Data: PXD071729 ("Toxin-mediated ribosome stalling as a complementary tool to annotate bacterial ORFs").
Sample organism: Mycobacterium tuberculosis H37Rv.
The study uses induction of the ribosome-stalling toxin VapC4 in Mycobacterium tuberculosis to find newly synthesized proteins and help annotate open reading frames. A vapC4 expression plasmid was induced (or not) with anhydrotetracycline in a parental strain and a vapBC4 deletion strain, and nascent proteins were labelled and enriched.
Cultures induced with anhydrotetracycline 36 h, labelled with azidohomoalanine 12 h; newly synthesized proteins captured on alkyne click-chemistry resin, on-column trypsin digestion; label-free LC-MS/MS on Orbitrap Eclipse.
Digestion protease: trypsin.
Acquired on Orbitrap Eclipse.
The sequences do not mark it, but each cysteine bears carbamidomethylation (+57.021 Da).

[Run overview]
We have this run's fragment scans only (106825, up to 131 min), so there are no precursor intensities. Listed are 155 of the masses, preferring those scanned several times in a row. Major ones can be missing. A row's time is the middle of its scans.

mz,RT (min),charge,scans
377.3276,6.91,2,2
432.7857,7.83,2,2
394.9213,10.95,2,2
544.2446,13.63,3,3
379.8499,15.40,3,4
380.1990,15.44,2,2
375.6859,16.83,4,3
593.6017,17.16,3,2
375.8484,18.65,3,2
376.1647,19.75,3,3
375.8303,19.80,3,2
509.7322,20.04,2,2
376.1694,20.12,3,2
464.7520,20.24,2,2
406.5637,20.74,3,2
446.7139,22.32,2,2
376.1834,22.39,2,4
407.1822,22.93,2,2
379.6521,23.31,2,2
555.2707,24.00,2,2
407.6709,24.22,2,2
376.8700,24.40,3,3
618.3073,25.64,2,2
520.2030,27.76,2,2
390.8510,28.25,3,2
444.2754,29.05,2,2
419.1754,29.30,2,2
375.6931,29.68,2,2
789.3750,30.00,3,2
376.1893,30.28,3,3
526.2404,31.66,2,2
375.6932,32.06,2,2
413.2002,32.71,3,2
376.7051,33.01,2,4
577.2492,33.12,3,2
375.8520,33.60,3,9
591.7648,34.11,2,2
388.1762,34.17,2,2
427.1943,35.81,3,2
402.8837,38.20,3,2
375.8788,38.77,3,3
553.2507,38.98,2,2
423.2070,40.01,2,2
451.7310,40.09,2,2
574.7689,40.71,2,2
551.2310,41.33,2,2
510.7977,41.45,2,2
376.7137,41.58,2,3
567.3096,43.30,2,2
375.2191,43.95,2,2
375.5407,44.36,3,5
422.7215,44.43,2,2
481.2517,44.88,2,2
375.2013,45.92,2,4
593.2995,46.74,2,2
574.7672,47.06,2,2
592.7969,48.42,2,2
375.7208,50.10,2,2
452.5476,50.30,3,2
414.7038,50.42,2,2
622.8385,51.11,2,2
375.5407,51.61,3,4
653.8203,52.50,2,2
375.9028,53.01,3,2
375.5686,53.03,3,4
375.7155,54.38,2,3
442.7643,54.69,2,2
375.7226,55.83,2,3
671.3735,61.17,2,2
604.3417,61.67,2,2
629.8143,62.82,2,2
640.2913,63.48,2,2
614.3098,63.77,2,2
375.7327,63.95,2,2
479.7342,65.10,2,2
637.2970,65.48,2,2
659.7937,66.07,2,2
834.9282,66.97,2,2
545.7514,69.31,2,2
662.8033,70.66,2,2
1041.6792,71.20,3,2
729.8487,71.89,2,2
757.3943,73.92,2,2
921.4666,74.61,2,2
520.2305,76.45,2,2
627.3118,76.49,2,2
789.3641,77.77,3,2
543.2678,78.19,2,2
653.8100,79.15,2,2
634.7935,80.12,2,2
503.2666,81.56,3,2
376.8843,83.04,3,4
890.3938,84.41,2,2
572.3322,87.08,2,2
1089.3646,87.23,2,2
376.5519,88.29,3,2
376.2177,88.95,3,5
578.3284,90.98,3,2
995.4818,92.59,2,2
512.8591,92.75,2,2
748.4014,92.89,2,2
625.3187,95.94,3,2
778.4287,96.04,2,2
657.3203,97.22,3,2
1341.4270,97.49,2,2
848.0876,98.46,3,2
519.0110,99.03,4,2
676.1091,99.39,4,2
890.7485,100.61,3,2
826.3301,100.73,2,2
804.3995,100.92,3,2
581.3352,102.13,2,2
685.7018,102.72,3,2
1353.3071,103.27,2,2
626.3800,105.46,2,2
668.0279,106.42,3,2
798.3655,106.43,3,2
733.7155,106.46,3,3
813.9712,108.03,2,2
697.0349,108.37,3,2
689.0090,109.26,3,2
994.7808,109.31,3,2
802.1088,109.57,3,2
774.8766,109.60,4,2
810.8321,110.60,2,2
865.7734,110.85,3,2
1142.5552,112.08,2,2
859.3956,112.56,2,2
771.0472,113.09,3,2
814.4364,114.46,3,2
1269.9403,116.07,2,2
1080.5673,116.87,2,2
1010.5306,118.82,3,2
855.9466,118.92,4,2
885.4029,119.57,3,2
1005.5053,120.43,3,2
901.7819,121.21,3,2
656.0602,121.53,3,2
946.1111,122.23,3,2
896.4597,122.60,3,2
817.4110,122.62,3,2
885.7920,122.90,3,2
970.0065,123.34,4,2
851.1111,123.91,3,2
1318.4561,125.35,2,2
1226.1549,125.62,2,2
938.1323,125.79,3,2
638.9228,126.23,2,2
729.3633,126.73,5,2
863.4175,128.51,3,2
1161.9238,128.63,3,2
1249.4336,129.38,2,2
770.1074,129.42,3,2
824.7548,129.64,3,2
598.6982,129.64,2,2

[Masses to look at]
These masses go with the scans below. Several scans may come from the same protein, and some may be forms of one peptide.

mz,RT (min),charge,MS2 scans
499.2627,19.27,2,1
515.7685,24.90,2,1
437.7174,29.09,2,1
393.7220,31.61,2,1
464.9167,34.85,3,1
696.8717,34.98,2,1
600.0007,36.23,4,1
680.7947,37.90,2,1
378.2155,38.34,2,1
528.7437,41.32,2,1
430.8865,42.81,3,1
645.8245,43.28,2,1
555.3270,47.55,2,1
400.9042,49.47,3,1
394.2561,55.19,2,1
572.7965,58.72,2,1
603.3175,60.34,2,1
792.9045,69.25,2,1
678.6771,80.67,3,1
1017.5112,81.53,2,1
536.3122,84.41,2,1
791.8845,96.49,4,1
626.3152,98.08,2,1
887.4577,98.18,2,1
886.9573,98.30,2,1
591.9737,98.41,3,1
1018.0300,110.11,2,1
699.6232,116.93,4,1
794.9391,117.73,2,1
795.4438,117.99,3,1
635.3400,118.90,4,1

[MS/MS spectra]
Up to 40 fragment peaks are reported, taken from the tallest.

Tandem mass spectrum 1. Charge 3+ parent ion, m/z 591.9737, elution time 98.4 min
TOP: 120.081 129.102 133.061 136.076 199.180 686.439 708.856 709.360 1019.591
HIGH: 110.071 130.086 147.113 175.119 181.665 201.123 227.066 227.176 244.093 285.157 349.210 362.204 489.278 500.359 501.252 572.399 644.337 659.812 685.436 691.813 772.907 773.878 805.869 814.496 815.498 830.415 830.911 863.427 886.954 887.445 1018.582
Plausible peptides:
- MAGLQPAGAICEIVSQK with an M+1 precursor: probable, 85%
Source protein: Riboflavin biosynthesis protein RibBA (ribBA, P9WHF1)
Marked peaks: 129.102: y1-H2O | 130.086: y1-NH3 | 147.113: y1 | 362.204: y3 | 501.252: b5 | 863.427: y7 | 886.954: parent²⁺

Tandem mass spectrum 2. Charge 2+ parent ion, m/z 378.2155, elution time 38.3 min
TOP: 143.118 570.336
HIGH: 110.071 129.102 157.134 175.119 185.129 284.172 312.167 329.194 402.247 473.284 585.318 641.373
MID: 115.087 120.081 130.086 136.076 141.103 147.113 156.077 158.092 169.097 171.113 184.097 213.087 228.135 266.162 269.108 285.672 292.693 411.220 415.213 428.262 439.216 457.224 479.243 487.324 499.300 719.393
Plausible peptides:
- GIGLMHK: secure, 99%
Source protein: Riboflavin biosynthesis protein RibBA (ribBA, P9WHF1)
Marked peaks: 110.071: immonium H | 129.102: y1-H2O | 130.086: y1-NH3 | 143.118: a2 | 147.113: y1 | 171.113: b2 | 228.135: b3 | 266.162: y2-H2O | 284.172: y2 | 415.213: y3 | 439.216: internal GLMH | 585.318: y5
Probable second peptide in the scan: LAAAVPGR (2+), giving 175.119: y1 | 185.129: b2 | 329.194: y3 | 428.262: y4 | 499.300: y5 | 570.336: y6 | 641.373: y7

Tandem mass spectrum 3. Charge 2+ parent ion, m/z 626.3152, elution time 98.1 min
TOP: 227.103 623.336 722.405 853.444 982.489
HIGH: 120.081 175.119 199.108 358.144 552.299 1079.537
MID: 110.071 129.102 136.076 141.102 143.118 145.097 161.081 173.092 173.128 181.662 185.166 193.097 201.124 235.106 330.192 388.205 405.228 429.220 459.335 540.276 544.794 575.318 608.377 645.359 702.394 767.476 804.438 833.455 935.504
Plausible peptides:
- ATPEMVAFMVR: secure, 99%
Source protein: Riboflavin biosynthesis protein RibBA (ribBA, P9WHF1)
Marked peaks: 120.081: immonium F | 145.097: a2 | 173.092: b2 | 175.119: y1 | 199.108: internal TP | 227.103: internal PE | 358.144: internal PEM | 388.205: y3-NH3 | 405.228: y3 | 540.276: y9²⁺ | 552.299: y4 | 623.336: y5 | 722.405: y6 | 853.444: y7 | 982.489: y8 | 1079.537: y9

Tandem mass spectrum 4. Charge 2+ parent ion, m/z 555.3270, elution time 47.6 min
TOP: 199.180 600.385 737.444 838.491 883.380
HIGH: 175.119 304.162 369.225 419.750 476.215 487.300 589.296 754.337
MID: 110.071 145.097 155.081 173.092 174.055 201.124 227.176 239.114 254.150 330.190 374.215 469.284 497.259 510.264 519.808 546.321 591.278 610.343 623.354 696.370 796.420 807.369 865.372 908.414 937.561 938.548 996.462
Plausible peptides:
- ATVTHLIQAR: secure, 99%
Source protein: Gamma-glutamyl phosphate reductase (proA, P9WHV1)
Marked peaks: 110.071: immonium H | 145.097: a2 | 155.081: b2-H2O | 173.092: b2 | 175.119: y1 | 201.124: internal TV | 239.114: internal TH | 254.150: b3-H2O | 369.225: y6²⁺ | 374.215: y3 | 419.750: y7²⁺ | 469.284: y8²⁺ | 487.300: y4 | 510.264: b5 | 519.808: y9²⁺ | 546.321: parent-H2O²⁺ | 600.385: y5 | 623.354: b6 | 737.444: y6 | 838.491: y7 | 937.561: y8
Probable second peptide in the scan: LIEYDETAR (2+), giving 227.176: b2 | 591.278: y5 | 754.337: y6 | 883.380: y7 | 996.462: y8

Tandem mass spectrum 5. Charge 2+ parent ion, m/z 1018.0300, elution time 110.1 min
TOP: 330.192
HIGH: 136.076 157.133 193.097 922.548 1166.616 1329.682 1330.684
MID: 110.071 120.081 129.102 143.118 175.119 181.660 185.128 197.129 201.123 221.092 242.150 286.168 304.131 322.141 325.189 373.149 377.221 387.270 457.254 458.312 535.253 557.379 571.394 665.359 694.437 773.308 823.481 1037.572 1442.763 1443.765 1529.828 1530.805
Plausible peptides:
- AIGYTSIYEDVEHVALVR: secure, 99%
Source protein: Riboflavin biosynthesis protein RibBA (ribBA, P9WHF1)
Marked peaks: 110.071: immonium H | 136.076: immonium Y | 157.133: a2 | 175.119: y1 | 185.128: b2 | 193.097: internal GY-CO | 201.123: internal SI | 221.092: internal GY | 242.150: b3 | 304.131: internal GYT-H2O | 322.141: internal GYT | 387.270: y3 | 458.312: y4 | 557.379: y5 | 694.437: y6 | 823.481: y7 | 922.548: y8 | 1037.572: y9 | 1166.616: y10 | 1329.682: y11 | 1330.684: y11+i | 1442.763: y12 | 1443.765: y12+i

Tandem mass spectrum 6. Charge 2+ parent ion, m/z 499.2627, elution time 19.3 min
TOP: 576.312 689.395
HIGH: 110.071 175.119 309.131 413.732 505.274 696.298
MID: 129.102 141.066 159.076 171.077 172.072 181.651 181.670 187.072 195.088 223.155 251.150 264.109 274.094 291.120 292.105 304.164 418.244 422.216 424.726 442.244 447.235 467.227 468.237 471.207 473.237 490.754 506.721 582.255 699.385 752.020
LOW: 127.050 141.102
Plausible peptides:
- NGHLASATAR: secure, 99%
Source protein: Uncharacterized protein (Rv1048c, P96353)
Marked peaks: 110.071: immonium H | 141.066: internal AS-H2O | 159.076: internal AS | 172.072: b2 | 175.119: y1 | 195.088: internal GH | 223.155: internal HL-CO | 251.150: internal HL | 291.120: b3-H2O | 292.105: b3-NH3 | 309.131: b3 | 413.732: y8²⁺ | 418.244: y4 | 422.216: b4 | 442.244: y9²⁺ | 490.754: parent-NH3²⁺ | 505.274: y5 | 576.312: y6 | 689.395: y7

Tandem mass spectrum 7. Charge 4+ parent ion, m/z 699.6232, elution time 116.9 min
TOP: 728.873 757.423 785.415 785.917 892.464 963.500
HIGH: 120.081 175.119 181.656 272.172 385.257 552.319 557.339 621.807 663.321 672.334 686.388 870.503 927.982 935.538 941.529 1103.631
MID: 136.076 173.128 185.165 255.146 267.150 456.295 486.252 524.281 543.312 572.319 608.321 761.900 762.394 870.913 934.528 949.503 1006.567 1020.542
Plausible peptides:
- TRRPSVCNAAETLLVDAAIAETALPR: probable, 90%
Source protein: Gamma-glutamyl phosphate reductase (proA, P9WHV1)
Marked peaks: 175.119: y1 | 255.146: y2-NH3 | 272.172: y2 | 385.257: y3 | 456.295: y4 | 486.252: b8²⁺ | 557.339: y5 | 621.807: b11²⁺ | 663.321: b12-H2O²⁺ | 672.334: b12²⁺ | 686.388: y6 | 728.873: b13²⁺ | 757.423: y7 | 785.415: b14²⁺ | 785.917: b14²⁺+i | 870.503: y8 | 892.464: b16²⁺ | 927.982: b17²⁺ | 963.500: b18²⁺

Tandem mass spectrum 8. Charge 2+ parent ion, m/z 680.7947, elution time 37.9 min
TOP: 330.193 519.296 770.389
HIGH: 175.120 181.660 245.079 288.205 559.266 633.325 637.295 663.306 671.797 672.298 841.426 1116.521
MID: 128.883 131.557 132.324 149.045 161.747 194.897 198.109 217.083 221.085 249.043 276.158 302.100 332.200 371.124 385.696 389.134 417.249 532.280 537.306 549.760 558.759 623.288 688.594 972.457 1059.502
Plausible peptides:
- DEGSMAHTDELR: secure, 99%
Source protein: Riboflavin biosynthesis protein RibBA (ribBA, P9WHF1)
Marked peaks: 175.120: y1 | 217.083: a2 | 245.079: b2 | 288.205: y2 | 302.100: b3 | 371.124: b4-H2O | 385.696: y6²⁺ | 389.134: b4 | 417.249: y3 | 532.280: y4 | 549.760: y10-H2O²⁺ | 558.759: y10²⁺ | 623.288: y11²⁺ | 633.325: y5 | 671.797: parent-H2O²⁺ | 672.298: parent-NH3²⁺ | 770.389: y6 | 841.426: y7 | 972.457: y8 | 1059.502: y9 | 1116.521: y10

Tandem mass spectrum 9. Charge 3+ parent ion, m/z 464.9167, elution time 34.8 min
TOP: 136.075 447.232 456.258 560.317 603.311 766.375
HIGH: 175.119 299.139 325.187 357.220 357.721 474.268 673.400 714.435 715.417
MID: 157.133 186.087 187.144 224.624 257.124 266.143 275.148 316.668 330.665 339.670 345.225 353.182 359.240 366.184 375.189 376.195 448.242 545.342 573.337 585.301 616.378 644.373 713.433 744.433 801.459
Plausible peptides:
- RPGHTEAAVDLAR: secure, 99%
Source protein: Riboflavin biosynthesis protein RibBA (ribBA, P9WHF1)
Marked peaks: 175.119: y1 | 224.624: b4²⁺ | 266.143: b5-H2O²⁺ | 275.148: b5²⁺ | 330.665: b6-H2O²⁺ | 339.670: b6²⁺ | 359.240: y3 | 366.184: b7-H2O²⁺ | 375.189: b7²⁺ | 448.242: b4 | 456.258: y4-H2O | 474.268: y4 | 573.337: y5 | 644.373: y6 | 715.417: y7
Probable second peptide in the scan: QGAILASGGR (2+), giving 186.087: b2 | 257.124: b3 | 376.195: y4 | 447.232: y5 | 560.317: y6 | 673.400: y7 | 744.433: y8 | 801.459: y9

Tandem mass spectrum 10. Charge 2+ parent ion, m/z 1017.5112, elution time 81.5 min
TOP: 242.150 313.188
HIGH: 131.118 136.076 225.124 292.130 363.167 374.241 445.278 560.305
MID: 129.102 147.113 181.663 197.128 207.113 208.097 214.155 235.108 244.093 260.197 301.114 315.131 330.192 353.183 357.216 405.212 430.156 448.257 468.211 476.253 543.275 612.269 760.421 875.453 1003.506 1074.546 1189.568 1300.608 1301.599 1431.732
Plausible peptides:
- LQAYQLQDAGADTVDANLK: secure, 99%
Source protein: Riboflavin biosynthesis protein RibBA (ribBA, P9WHF1)
Marked peaks: 129.102: y1-H2O | 136.076: immonium Y | 147.113: y1 | 207.113: internal AY-CO | 214.155: a2 | 225.124: b2-NH3 | 235.108: internal AY | 242.150: b2 | 244.093: internal QD | 260.197: y2 | 292.130: internal YQ | 301.114: internal DAN | 313.188: b3 | 315.131: internal QDA | 357.216: y3-NH3 | 363.167: internal QAY | 374.241: y3 | 405.212: internal YQL | 445.278: y4 | 448.257: a4 | 476.253: b4 | 543.275: y5-NH3 | 560.305: y5 | 760.421: y7 | 875.453: y8 | 1003.506: y10 | 1074.546: y11 | 1189.568: y12 | 1300.608: y13-NH3

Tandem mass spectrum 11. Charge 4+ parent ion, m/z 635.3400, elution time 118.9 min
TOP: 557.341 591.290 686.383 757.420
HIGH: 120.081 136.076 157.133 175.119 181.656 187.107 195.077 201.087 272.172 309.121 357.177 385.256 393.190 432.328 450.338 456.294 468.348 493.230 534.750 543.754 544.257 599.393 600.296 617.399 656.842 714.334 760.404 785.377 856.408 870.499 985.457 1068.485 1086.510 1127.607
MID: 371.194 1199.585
Compared with scan 7, this peptide measures about 257.13 Da lighter. Recurring here: that scan's y1, y2, y3, y4, y5, y6, y7 and y8. Moved by the same mass, divided by the ion's charge: scan 7's b11²⁺ to 493.230 (b9²⁺ here), b12²⁺ to 543.754 (b10²⁺ here), b14²⁺ to 656.842 (b12²⁺ here).
Plausible peptides:
- RPSVCNAAETLLVDAAIAETALPR: secure, 99%
Source protein: Gamma-glutamyl phosphate reductase (proA, P9WHV1)
Marked peaks: 175.119: y1 | 187.107: internal SV | 201.087: internal AE | 272.172: y2 | 357.177: internal VDAA | 371.194: internal DAAI | 385.256: y3 | 393.190: b7²⁺ | 456.294: y4 | 493.230: b9²⁺ | 534.750: b10-H2O²⁺ | 543.754: b10²⁺ | 544.257: b10²⁺+i | 557.341: y5 | 591.290: b11-H2O²⁺ | 600.296: b5 | 656.842: b12²⁺ | 686.383: y6 | 714.334: b6 | 757.420: y7 | 785.377: b7 | 856.408: b8 | 870.499: y8 | 985.457: b9 | 1068.485: b10-H2O | 1086.510: b10 | 1127.607: y11 | 1199.585: b11

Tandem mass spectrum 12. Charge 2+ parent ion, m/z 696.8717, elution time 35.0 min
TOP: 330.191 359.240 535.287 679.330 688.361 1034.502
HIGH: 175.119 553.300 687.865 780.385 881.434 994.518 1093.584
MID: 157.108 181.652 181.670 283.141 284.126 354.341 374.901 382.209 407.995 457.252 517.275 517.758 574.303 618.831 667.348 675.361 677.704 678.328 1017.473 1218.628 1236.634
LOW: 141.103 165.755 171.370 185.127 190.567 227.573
Plausible peptides:
- RPGHTEAAVDLAR: probable, 90%
Source protein: Riboflavin biosynthesis protein RibBA (ribBA, P9WHF1)
Marked peaks: 157.108: y1-H2O | 175.119: y1 | 185.127: internal LA | 359.240: y3 | 517.758: b10²⁺ | 574.303: b11²⁺ | 618.831: y12²⁺ | 678.328: b6 | 687.865: parent-H2O²⁺ | 688.361: parent-NH3²⁺ | 1017.473: b10-NH3 | 1034.502: b10 | 1218.628: b12 | 1236.634: y12

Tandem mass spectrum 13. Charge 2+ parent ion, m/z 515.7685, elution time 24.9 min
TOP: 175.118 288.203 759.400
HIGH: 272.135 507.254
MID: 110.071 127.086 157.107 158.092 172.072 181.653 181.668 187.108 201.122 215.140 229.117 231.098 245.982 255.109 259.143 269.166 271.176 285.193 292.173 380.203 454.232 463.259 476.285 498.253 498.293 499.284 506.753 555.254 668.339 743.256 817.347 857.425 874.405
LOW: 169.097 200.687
Plausible peptides:
- RDPGELSTR: secure, 98%
Source protein: Mycofactocin maturase MftC (mftC, P9WJ79)
Marked peaks: 157.107: y1-H2O | 158.092: y1-NH3 | 175.118: y1 | 201.122: internal LS | 255.109: b2-NH3 | 259.143: y2-NH3 | 272.135: b2 | 380.203: y7²⁺ | 476.285: y4 | 506.753: parent-H2O²⁺ | 507.254: parent-NH3²⁺ | 555.254: b5 | 668.339: b6 | 759.400: y7

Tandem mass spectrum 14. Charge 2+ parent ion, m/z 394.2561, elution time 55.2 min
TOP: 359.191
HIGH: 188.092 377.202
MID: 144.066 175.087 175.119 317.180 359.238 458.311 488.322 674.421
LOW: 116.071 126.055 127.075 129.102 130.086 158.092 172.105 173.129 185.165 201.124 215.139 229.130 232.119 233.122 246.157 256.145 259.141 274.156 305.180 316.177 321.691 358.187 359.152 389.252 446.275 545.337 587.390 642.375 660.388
Plausible peptides:
- ISVVITR: probable, 90%
Source protein: Mycofactocin maturase MftC (mftC, P9WJ79)
Marked peaks: 158.092: y1-NH3 | 173.129: a2 | 175.119: y1 | 201.124: b2 | 259.141: y2-NH3 | 389.252: y3 | 488.322: y4 | 587.390: y5 | 674.421: y6

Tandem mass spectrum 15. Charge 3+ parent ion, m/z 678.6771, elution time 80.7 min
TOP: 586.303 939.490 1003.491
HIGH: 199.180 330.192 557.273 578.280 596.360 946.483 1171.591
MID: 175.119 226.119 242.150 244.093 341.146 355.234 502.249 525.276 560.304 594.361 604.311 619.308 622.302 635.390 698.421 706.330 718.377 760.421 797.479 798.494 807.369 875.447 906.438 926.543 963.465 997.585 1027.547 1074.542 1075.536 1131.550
Same neutral mass as scan 10, at another charge. Recurring here: scan 10's b2, y5, y7, y8 and y11.
Plausible peptides:
- LQAYQLQDAGADTVDANLK: secure, 99%
Source protein: Riboflavin biosynthesis protein RibBA (ribBA, P9WHF1)
Marked peaks: 242.150: b2 | 244.093: internal QD | 330.192: y6²⁺ | 560.304: y5 | 586.303: b5-H2O | 604.311: b5 | 760.421: y7 | 875.447: y8 | 946.483: y9 | 1074.542: y11 | 1075.536: y11+i

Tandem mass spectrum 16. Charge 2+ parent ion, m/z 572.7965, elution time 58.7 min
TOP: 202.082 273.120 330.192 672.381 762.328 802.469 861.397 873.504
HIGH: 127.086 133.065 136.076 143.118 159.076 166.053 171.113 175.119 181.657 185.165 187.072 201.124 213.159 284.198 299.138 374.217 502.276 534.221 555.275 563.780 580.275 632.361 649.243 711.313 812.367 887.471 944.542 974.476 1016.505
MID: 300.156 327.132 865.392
Plausible peptides:
- AVIVIDDEDR: secure, 99%
Source protein: Riboflavin biosynthesis protein RibBA (ribBA, P9WHF1)
Marked peaks: 143.118: a2 | 171.113: b2 | 175.119: y1 | 273.120: y2-NH3 | 284.198: b3 | 534.221: y4 | 649.243: y5 | 762.328: y6 | 861.397: y7 | 974.476: y8
Probable second peptide in the scan: SNAAGIEATLAK (2+), giving 202.082: b2 | 632.361: y6 | 802.469: y8 | 873.504: y9 | 944.542: y10

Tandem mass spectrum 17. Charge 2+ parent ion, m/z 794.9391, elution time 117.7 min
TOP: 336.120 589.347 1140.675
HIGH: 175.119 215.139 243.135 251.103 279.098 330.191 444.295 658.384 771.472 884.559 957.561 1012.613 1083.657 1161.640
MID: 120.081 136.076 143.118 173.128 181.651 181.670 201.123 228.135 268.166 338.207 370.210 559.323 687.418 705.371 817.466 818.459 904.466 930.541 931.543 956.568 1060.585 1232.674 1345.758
Plausible peptides:
- DYGIGAQILVDLGVR: secure, 99%
Source protein: Riboflavin biosynthesis protein RibBA (ribBA, P9WHF1)
Marked peaks: 136.076: immonium Y | 175.119: y1 | 228.135: internal GIG | 251.103: a2 | 279.098: b2 | 336.120: b3 | 370.210: internal IGAQ | 444.295: y4 | 559.323: y5 | 658.384: y6 | 771.472: y7 | 884.559: y8 | 1012.613: y9 | 1083.657: y10 | 1140.675: y11

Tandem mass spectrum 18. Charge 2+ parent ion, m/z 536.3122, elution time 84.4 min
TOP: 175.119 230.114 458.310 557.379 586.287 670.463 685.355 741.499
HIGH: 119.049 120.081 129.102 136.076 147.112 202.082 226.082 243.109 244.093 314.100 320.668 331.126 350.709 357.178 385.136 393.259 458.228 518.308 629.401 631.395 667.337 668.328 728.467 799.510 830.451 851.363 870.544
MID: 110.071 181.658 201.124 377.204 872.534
Plausible peptides:
- SNEALVAVLR: secure, 99%
Source protein: Gamma-glutamyl phosphate reductase (proA, P9WHV1)
Marked peaks: 175.119: y1 | 202.082: b2 | 226.082: internal NE-H2O | 244.093: internal NE | 314.100: b3-NH3 | 331.126: b3 | 385.136: b4-NH3 | 458.310: y4 | 557.379: y5 | 667.337: b7-H2O | 668.328: b7-NH3 | 670.463: y6 | 685.355: b7 | 741.499: y7 | 870.544: y8

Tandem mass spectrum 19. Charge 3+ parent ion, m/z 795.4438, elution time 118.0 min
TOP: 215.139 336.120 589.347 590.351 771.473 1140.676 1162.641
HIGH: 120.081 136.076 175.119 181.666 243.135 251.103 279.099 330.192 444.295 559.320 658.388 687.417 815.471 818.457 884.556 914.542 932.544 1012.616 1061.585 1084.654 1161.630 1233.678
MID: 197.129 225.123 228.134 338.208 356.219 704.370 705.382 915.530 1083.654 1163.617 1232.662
Plausible peptides:
- LGLPADARDYGIGAQILVDLGVR with an M+2 precursor: probable, 90%
Source protein: Riboflavin biosynthesis protein RibBA (ribBA, P9WHF1)
Marked peaks: 136.076: immonium Y | 175.119: y1 | 228.134: internal GIG | 336.120: internal DYG | 444.295: y4 | 559.320: y5 | 658.388: y6 | 771.473: y7 | 884.556: y8 | 1012.616: y9 | 1083.654: y10 | 1084.654: y10+i | 1140.676: y11

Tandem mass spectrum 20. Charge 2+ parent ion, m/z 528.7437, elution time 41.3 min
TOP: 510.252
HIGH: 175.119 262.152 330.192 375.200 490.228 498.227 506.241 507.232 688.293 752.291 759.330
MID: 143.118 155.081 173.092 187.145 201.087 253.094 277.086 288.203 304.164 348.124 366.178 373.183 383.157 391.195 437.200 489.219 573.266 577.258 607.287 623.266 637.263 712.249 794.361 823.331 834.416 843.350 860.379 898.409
Plausible peptides:
- GTGSFDM[Oxidation]AVR: probable, 90%
Source protein: Mycofactocin maturase MftC (mftC, P9WJ79)
Marked peaks: 175.119: y1 | 607.287: y5 | 712.249: b7 | 834.416: y8-CH4SO | 898.409: y8

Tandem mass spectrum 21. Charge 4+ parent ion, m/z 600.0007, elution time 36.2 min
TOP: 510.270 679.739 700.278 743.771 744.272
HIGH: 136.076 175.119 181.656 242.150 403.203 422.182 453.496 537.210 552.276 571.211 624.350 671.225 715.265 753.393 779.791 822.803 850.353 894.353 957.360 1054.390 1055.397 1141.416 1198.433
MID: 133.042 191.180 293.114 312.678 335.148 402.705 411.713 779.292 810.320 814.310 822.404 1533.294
Plausible peptides:
- ELREPQSAGACGSCGHYDSCR: secure, 99%
Source protein: Mycofactocin maturase MftC (mftC, P9WJ79)
Marked peaks: 133.042: immonium C(cam) | 136.076: immonium Y | 175.119: y1 | 335.148: y2 | 411.713: b7-H2O²⁺ | 422.182: y3 | 453.496: y11³⁺ | 510.270: b4-H2O | 537.210: y4 | 571.211: y9²⁺ | 671.225: y11-NH3²⁺ | 679.739: y11²⁺ | 700.278: y5 | 715.265: y12²⁺ | 743.771: y13²⁺ | 744.272: y13²⁺+i | 753.393: b6 | 779.292: y14²⁺ | 779.791: y14²⁺+i | 822.404: b7-H2O | 822.803: y15²⁺ | 894.353: y7 | 1054.390: y8 | 1055.397: y8+i | 1141.416: y9 | 1198.433: y10

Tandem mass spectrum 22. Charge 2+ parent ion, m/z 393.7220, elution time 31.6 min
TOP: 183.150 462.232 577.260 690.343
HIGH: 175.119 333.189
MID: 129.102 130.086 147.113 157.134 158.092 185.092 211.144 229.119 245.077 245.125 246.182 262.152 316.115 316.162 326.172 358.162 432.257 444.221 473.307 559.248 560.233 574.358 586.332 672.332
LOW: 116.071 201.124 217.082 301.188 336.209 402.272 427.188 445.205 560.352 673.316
Plausible peptides:
- DPTAGVVK: probable, 90%
Source protein: Uncharacterized protein (Rv1048c, P96353)
Marked peaks: 129.102: y1-H2O | 130.086: y1-NH3 | 147.113: y1 | 185.092: a2 | 246.182: y2 | 336.209: y7²⁺ | 402.272: y4 | 473.307: y5 | 574.358: y6

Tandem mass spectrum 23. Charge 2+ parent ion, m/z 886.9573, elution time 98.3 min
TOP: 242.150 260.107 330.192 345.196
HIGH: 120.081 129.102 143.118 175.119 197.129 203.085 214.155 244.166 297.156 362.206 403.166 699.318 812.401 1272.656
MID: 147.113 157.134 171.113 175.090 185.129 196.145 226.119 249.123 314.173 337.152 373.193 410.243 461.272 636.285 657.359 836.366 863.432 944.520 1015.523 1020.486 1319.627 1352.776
Plausible peptides:
- MAGLQPAGAICEIVSQK: secure, 99%
Source protein: Riboflavin biosynthesis protein RibBA (ribBA, P9WHF1)
Marked peaks: 129.102: y1-H2O | 147.113: y1 | 175.090: a2 | 203.085: b2 | 226.119: internal PAG | 242.150: internal AGL | 260.107: b3 | 297.156: internal QPA | 345.196: a4 | 362.206: y3 | 373.193: b4 | 403.166: internal ICE | 410.243: internal LQPA | 461.272: y4 | 863.432: y7 | 1272.656: y12

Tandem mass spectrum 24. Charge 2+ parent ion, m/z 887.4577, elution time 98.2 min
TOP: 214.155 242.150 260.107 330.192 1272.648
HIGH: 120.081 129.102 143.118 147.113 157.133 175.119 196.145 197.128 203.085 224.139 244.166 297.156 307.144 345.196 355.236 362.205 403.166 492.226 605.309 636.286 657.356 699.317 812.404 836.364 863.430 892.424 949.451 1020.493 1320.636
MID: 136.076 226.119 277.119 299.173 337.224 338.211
Plausible peptides:
- MAGLQPAGAICEIVSQK with an M+1 precursor: probable, 85%
Source protein: Riboflavin biosynthesis protein RibBA (ribBA, P9WHF1)
Marked peaks: 129.102: y1-H2O | 147.113: y1 | 203.085: b2 | 226.119: internal PAG | 242.150: internal AGL | 260.107: b3 | 297.156: internal QPA | 299.173: internal GLQ | 362.205: y3 | 403.166: internal ICE | 863.430: y7

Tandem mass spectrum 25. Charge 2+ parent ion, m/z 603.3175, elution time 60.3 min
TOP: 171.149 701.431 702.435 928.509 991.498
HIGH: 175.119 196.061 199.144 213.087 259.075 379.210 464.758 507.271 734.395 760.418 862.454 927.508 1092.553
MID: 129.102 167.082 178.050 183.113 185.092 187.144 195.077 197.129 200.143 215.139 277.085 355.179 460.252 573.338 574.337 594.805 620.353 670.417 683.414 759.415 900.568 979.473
Plausible peptides:
- LTEQNLQGFR: secure, 99%
Source protein: Uncharacterized protein (Rv1048c, P96353)
Marked peaks: 175.119: y1 | 187.144: a2 | 197.129: b2-H2O | 215.139: b2 | 379.210: y3 | 507.271: y4 | 594.805: parent-NH3²⁺ | 620.353: y5 | 734.395: y6 | 862.454: y7 | 991.498: y8 | 1092.553: y9
Probable second peptide in the scan: EM[Oxidation]PAWLQANK (2+), giving 277.085: b2 | 460.252: y4 | 573.338: y5 | 759.415: y6 | 927.508: y8

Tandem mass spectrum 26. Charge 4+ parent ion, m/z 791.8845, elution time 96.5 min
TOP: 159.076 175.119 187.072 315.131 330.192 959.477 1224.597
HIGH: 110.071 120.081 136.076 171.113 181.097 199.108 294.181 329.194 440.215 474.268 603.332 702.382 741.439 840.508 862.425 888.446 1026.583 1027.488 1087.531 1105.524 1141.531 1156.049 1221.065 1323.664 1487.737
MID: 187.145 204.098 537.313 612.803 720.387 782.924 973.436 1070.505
Plausible peptides:
- DAQVPTIETGVGNCHVYVHQAADLDVAER: probable, 90%
Source protein: Gamma-glutamyl phosphate reductase (proA, P9WHV1)
Marked peaks: 110.071: immonium H | 136.076: immonium Y | 159.076: a2 | 171.113: internal VA | 175.119: y1 | 181.097: internal PT-H2O | 187.072: b2 | 199.108: internal PT | 315.131: b3 | 474.268: y4 | 612.803: y11²⁺ | 702.382: y6 | 888.446: y8 | 959.477: y9 | 1027.488: y18²⁺ | 1070.505: y10-NH3 | 1087.531: y10 | 1105.524: y20²⁺ | 1156.049: y21²⁺ | 1224.597: y11 | 1323.664: y12

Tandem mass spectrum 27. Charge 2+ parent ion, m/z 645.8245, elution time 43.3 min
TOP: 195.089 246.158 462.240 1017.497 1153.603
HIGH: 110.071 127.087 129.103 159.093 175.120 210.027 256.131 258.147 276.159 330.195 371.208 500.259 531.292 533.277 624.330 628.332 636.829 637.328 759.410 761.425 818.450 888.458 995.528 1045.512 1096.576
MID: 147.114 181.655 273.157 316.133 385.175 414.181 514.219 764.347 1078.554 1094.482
Plausible peptides:
- HGTAYTVTVDAR: secure, 99%
Source protein: Riboflavin biosynthesis protein RibBA (ribBA, P9WHF1)
Marked peaks: 110.071: immonium H | 175.120: y1 | 195.089: b2 | 246.158: y2 | 636.829: parent-H2O²⁺ | 637.328: parent-NH3²⁺ | 761.425: y7 | 995.528: y9 | 1045.512: b10 | 1078.554: y10-H2O | 1096.576: y10 | 1153.603: y11

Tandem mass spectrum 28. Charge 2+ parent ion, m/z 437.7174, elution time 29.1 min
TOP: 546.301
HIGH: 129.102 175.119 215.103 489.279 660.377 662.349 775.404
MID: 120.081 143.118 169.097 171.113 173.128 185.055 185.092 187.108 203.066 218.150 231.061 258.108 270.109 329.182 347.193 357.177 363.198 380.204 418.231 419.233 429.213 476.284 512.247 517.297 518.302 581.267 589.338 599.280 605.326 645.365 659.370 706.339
Relative to scan 13, this peptide measures about 156.10 Da lighter. Shared peaks include scan 13's y1, y4 and y7²⁺.
Plausible peptides:
- DPGELSTR: secure, 99%
Source protein: Mycofactocin maturase MftC (mftC, P9WJ79)
Marked peaks: 175.119: y1 | 185.092: a2 | 270.109: b3 | 363.198: y3 | 380.204: y7²⁺ | 476.284: y4 | 605.326: y5 | 662.349: y6
Probable second peptide in the scan: VDAAVAEAK (2+), giving 215.103: b2 | 218.150: y2 | 347.193: y3 | 357.177: b4 | 418.231: y4 | 517.297: y5 | 659.370: y7

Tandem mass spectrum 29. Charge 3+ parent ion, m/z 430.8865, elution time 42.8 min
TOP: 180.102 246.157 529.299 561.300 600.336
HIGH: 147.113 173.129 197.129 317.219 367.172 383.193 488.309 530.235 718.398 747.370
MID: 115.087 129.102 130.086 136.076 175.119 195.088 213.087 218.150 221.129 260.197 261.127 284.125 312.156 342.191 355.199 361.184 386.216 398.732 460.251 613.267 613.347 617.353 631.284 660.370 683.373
Same neutral mass as scan 27, at another charge and at about the same time. Recurring here: scan 27's b2, y1 and y2.
Plausible peptides:
- HGTAYTVTVDAR: secure, 99%
Source protein: Riboflavin biosynthesis protein RibBA (ribBA, P9WHF1)
Marked peaks: 136.076: immonium Y | 175.119: y1 | 195.088: b2 | 246.157: y2 | 361.184: y3 | 367.172: b4 | 460.251: y4 | 530.235: b5 | 561.300: y5 | 613.267: b6-H2O | 631.284: b6 | 660.370: y6
Probable second peptide in the scan: LM[Oxidation]APDVAK (2+), giving 147.113: y1 | 218.150: y2 | 261.127: b2 | 317.219: y3 | 529.299: y5 | 600.336: y6 | 747.370: y7

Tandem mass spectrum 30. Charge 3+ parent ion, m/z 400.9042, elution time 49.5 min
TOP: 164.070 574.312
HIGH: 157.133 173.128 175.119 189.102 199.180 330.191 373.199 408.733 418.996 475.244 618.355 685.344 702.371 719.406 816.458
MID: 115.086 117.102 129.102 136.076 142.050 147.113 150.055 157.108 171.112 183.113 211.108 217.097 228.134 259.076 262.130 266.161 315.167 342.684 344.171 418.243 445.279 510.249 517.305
Plausible peptides:
- LASLPTTVKDR: secure, 99%
Source protein: Gamma-glutamyl phosphate reductase (proA, P9WHV1)
Marked peaks: 157.108: y1-H2O | 157.133: a2 | 175.119: y1 | 408.733: y7²⁺ | 418.243: y3 | 517.305: y4 | 618.355: y5 | 702.371: y6-NH3 | 719.406: y6 | 816.458: y7

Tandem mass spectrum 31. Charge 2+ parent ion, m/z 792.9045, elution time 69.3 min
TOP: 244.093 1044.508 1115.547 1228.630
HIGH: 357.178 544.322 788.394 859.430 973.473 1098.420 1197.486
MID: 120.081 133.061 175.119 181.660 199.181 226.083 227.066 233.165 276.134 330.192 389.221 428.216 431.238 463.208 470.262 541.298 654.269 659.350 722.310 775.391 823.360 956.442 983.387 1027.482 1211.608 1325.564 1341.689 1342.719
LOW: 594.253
Plausible peptides:
- DQILAANAEDLNAAR: secure, 99%
Source protein: Gamma-glutamyl phosphate reductase (proA, P9WHV1)
Marked peaks: 175.119: y1 | 226.083: b2-H2O | 227.066: b2-NH3 | 244.093: b2 | 357.178: b3 | 431.238: y4 | 470.262: b4 | 541.298: b5 | 544.322: y5 | 659.350: y6 | 788.394: y7 | 859.430: y8 | 956.442: y9-NH3 | 973.473: y9 | 1027.482: y10-NH3 | 1044.508: y10 | 1115.547: y11 | 1211.608: y12-NH3 | 1228.630: y12
Probable second peptide in the scan: LFQVDCTQMCQR (2+), giving 389.221: b3 | 463.208: y3 | 594.253: y4 | 722.310: y5 | 823.360: y6 | 983.387: y7 | 1098.420: y8 | 1197.486: y9

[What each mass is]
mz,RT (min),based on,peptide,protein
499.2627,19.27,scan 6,NGHLASATAR,Uncharacterized protein (P96353)
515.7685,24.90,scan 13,RDPGELSTR,mftC
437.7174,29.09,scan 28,DPGELSTR,mftC
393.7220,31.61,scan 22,DPTAGVVK,Uncharacterized protein (P96353)
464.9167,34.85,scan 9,RPGHTEAAVDLAR,ribBA
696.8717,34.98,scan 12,RPGHTEAAVDLAR,ribBA
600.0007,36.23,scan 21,ELREPQSAGACGSCGHYDSCR,mftC
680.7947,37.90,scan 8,DEGSMAHTDELR,ribBA
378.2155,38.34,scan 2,GIGLMHK,ribBA
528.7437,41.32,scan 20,GTGSFDM[Oxidation]AVR,mftC
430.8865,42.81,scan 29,HGTAYTVTVDAR,ribBA
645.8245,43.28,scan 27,HGTAYTVTVDAR,ribBA
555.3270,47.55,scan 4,ATVTHLIQAR,proA
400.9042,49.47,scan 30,LASLPTTVKDR,proA
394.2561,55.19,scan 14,ISVVITR,mftC
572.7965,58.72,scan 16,AVIVIDDEDR,ribBA
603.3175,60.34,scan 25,LTEQNLQGFR,Uncharacterized protein (P96353)
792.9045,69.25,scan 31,DQILAANAEDLNAAR,proA
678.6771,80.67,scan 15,LQAYQLQDAGADTVDANLK,ribBA
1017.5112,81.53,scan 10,LQAYQLQDAGADTVDANLK,ribBA
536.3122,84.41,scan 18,SNEALVAVLR,proA
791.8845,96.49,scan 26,DAQVPTIETGVGNCHVYVHQAADLDVAER,proA
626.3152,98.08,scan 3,ATPEMVAFMVR,ribBA
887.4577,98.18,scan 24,MAGLQPAGAICEIVSQK with an M+1 precursor,ribBA
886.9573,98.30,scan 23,MAGLQPAGAICEIVSQK,ribBA
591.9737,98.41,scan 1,MAGLQPAGAICEIVSQK with an M+1 precursor,ribBA
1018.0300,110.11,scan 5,AIGYTSIYEDVEHVALVR,ribBA
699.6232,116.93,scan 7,TRRPSVCNAAETLLVDAAIAETALPR,proA
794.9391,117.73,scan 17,DYGIGAQILVDLGVR,ribBA
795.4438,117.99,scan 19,LGLPADARDYGIGAQILVDLGVR with an M+2 precursor,ribBA
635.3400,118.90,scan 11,RPSVCNAAETLLVDAAIAETALPR,proA

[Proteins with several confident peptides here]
- Scans 1, 2, 3, 5, 8, 9, 10, 12, 15, 16, 17, 19, 23, 24, 27 and 29: 11 peptides of Riboflavin biosynthesis protein RibBA (ribBA, P9WHF1). These scans cover residues 19-28, 41-51, 82-93, 141-182, 226-243 and 306-354 of its 425 residues.
- Scans 4, 7, 11, 18, 26, 30 and 31: 7 peptides of Gamma-glutamyl phosphate reductase (proA, P9WHV1). These scans cover residues 29-39, 53-67, 164-173, 195-204, 225-253 and 260-285 of its 415 residues.
- Scans 6, 22 and 25: 3 peptides of Uncharacterized protein (Rv1048c, P96353). These scans cover residues 201-210, 249-256 and 331-340 of its 371 residues.
- Scans 13, 14, 20, 21 and 28: 5 peptides of Mycofactocin maturase MftC (mftC, P9WJ79). These scans cover residues 44-52, 138-147, 162-168 and 300-320 of its 391 residues.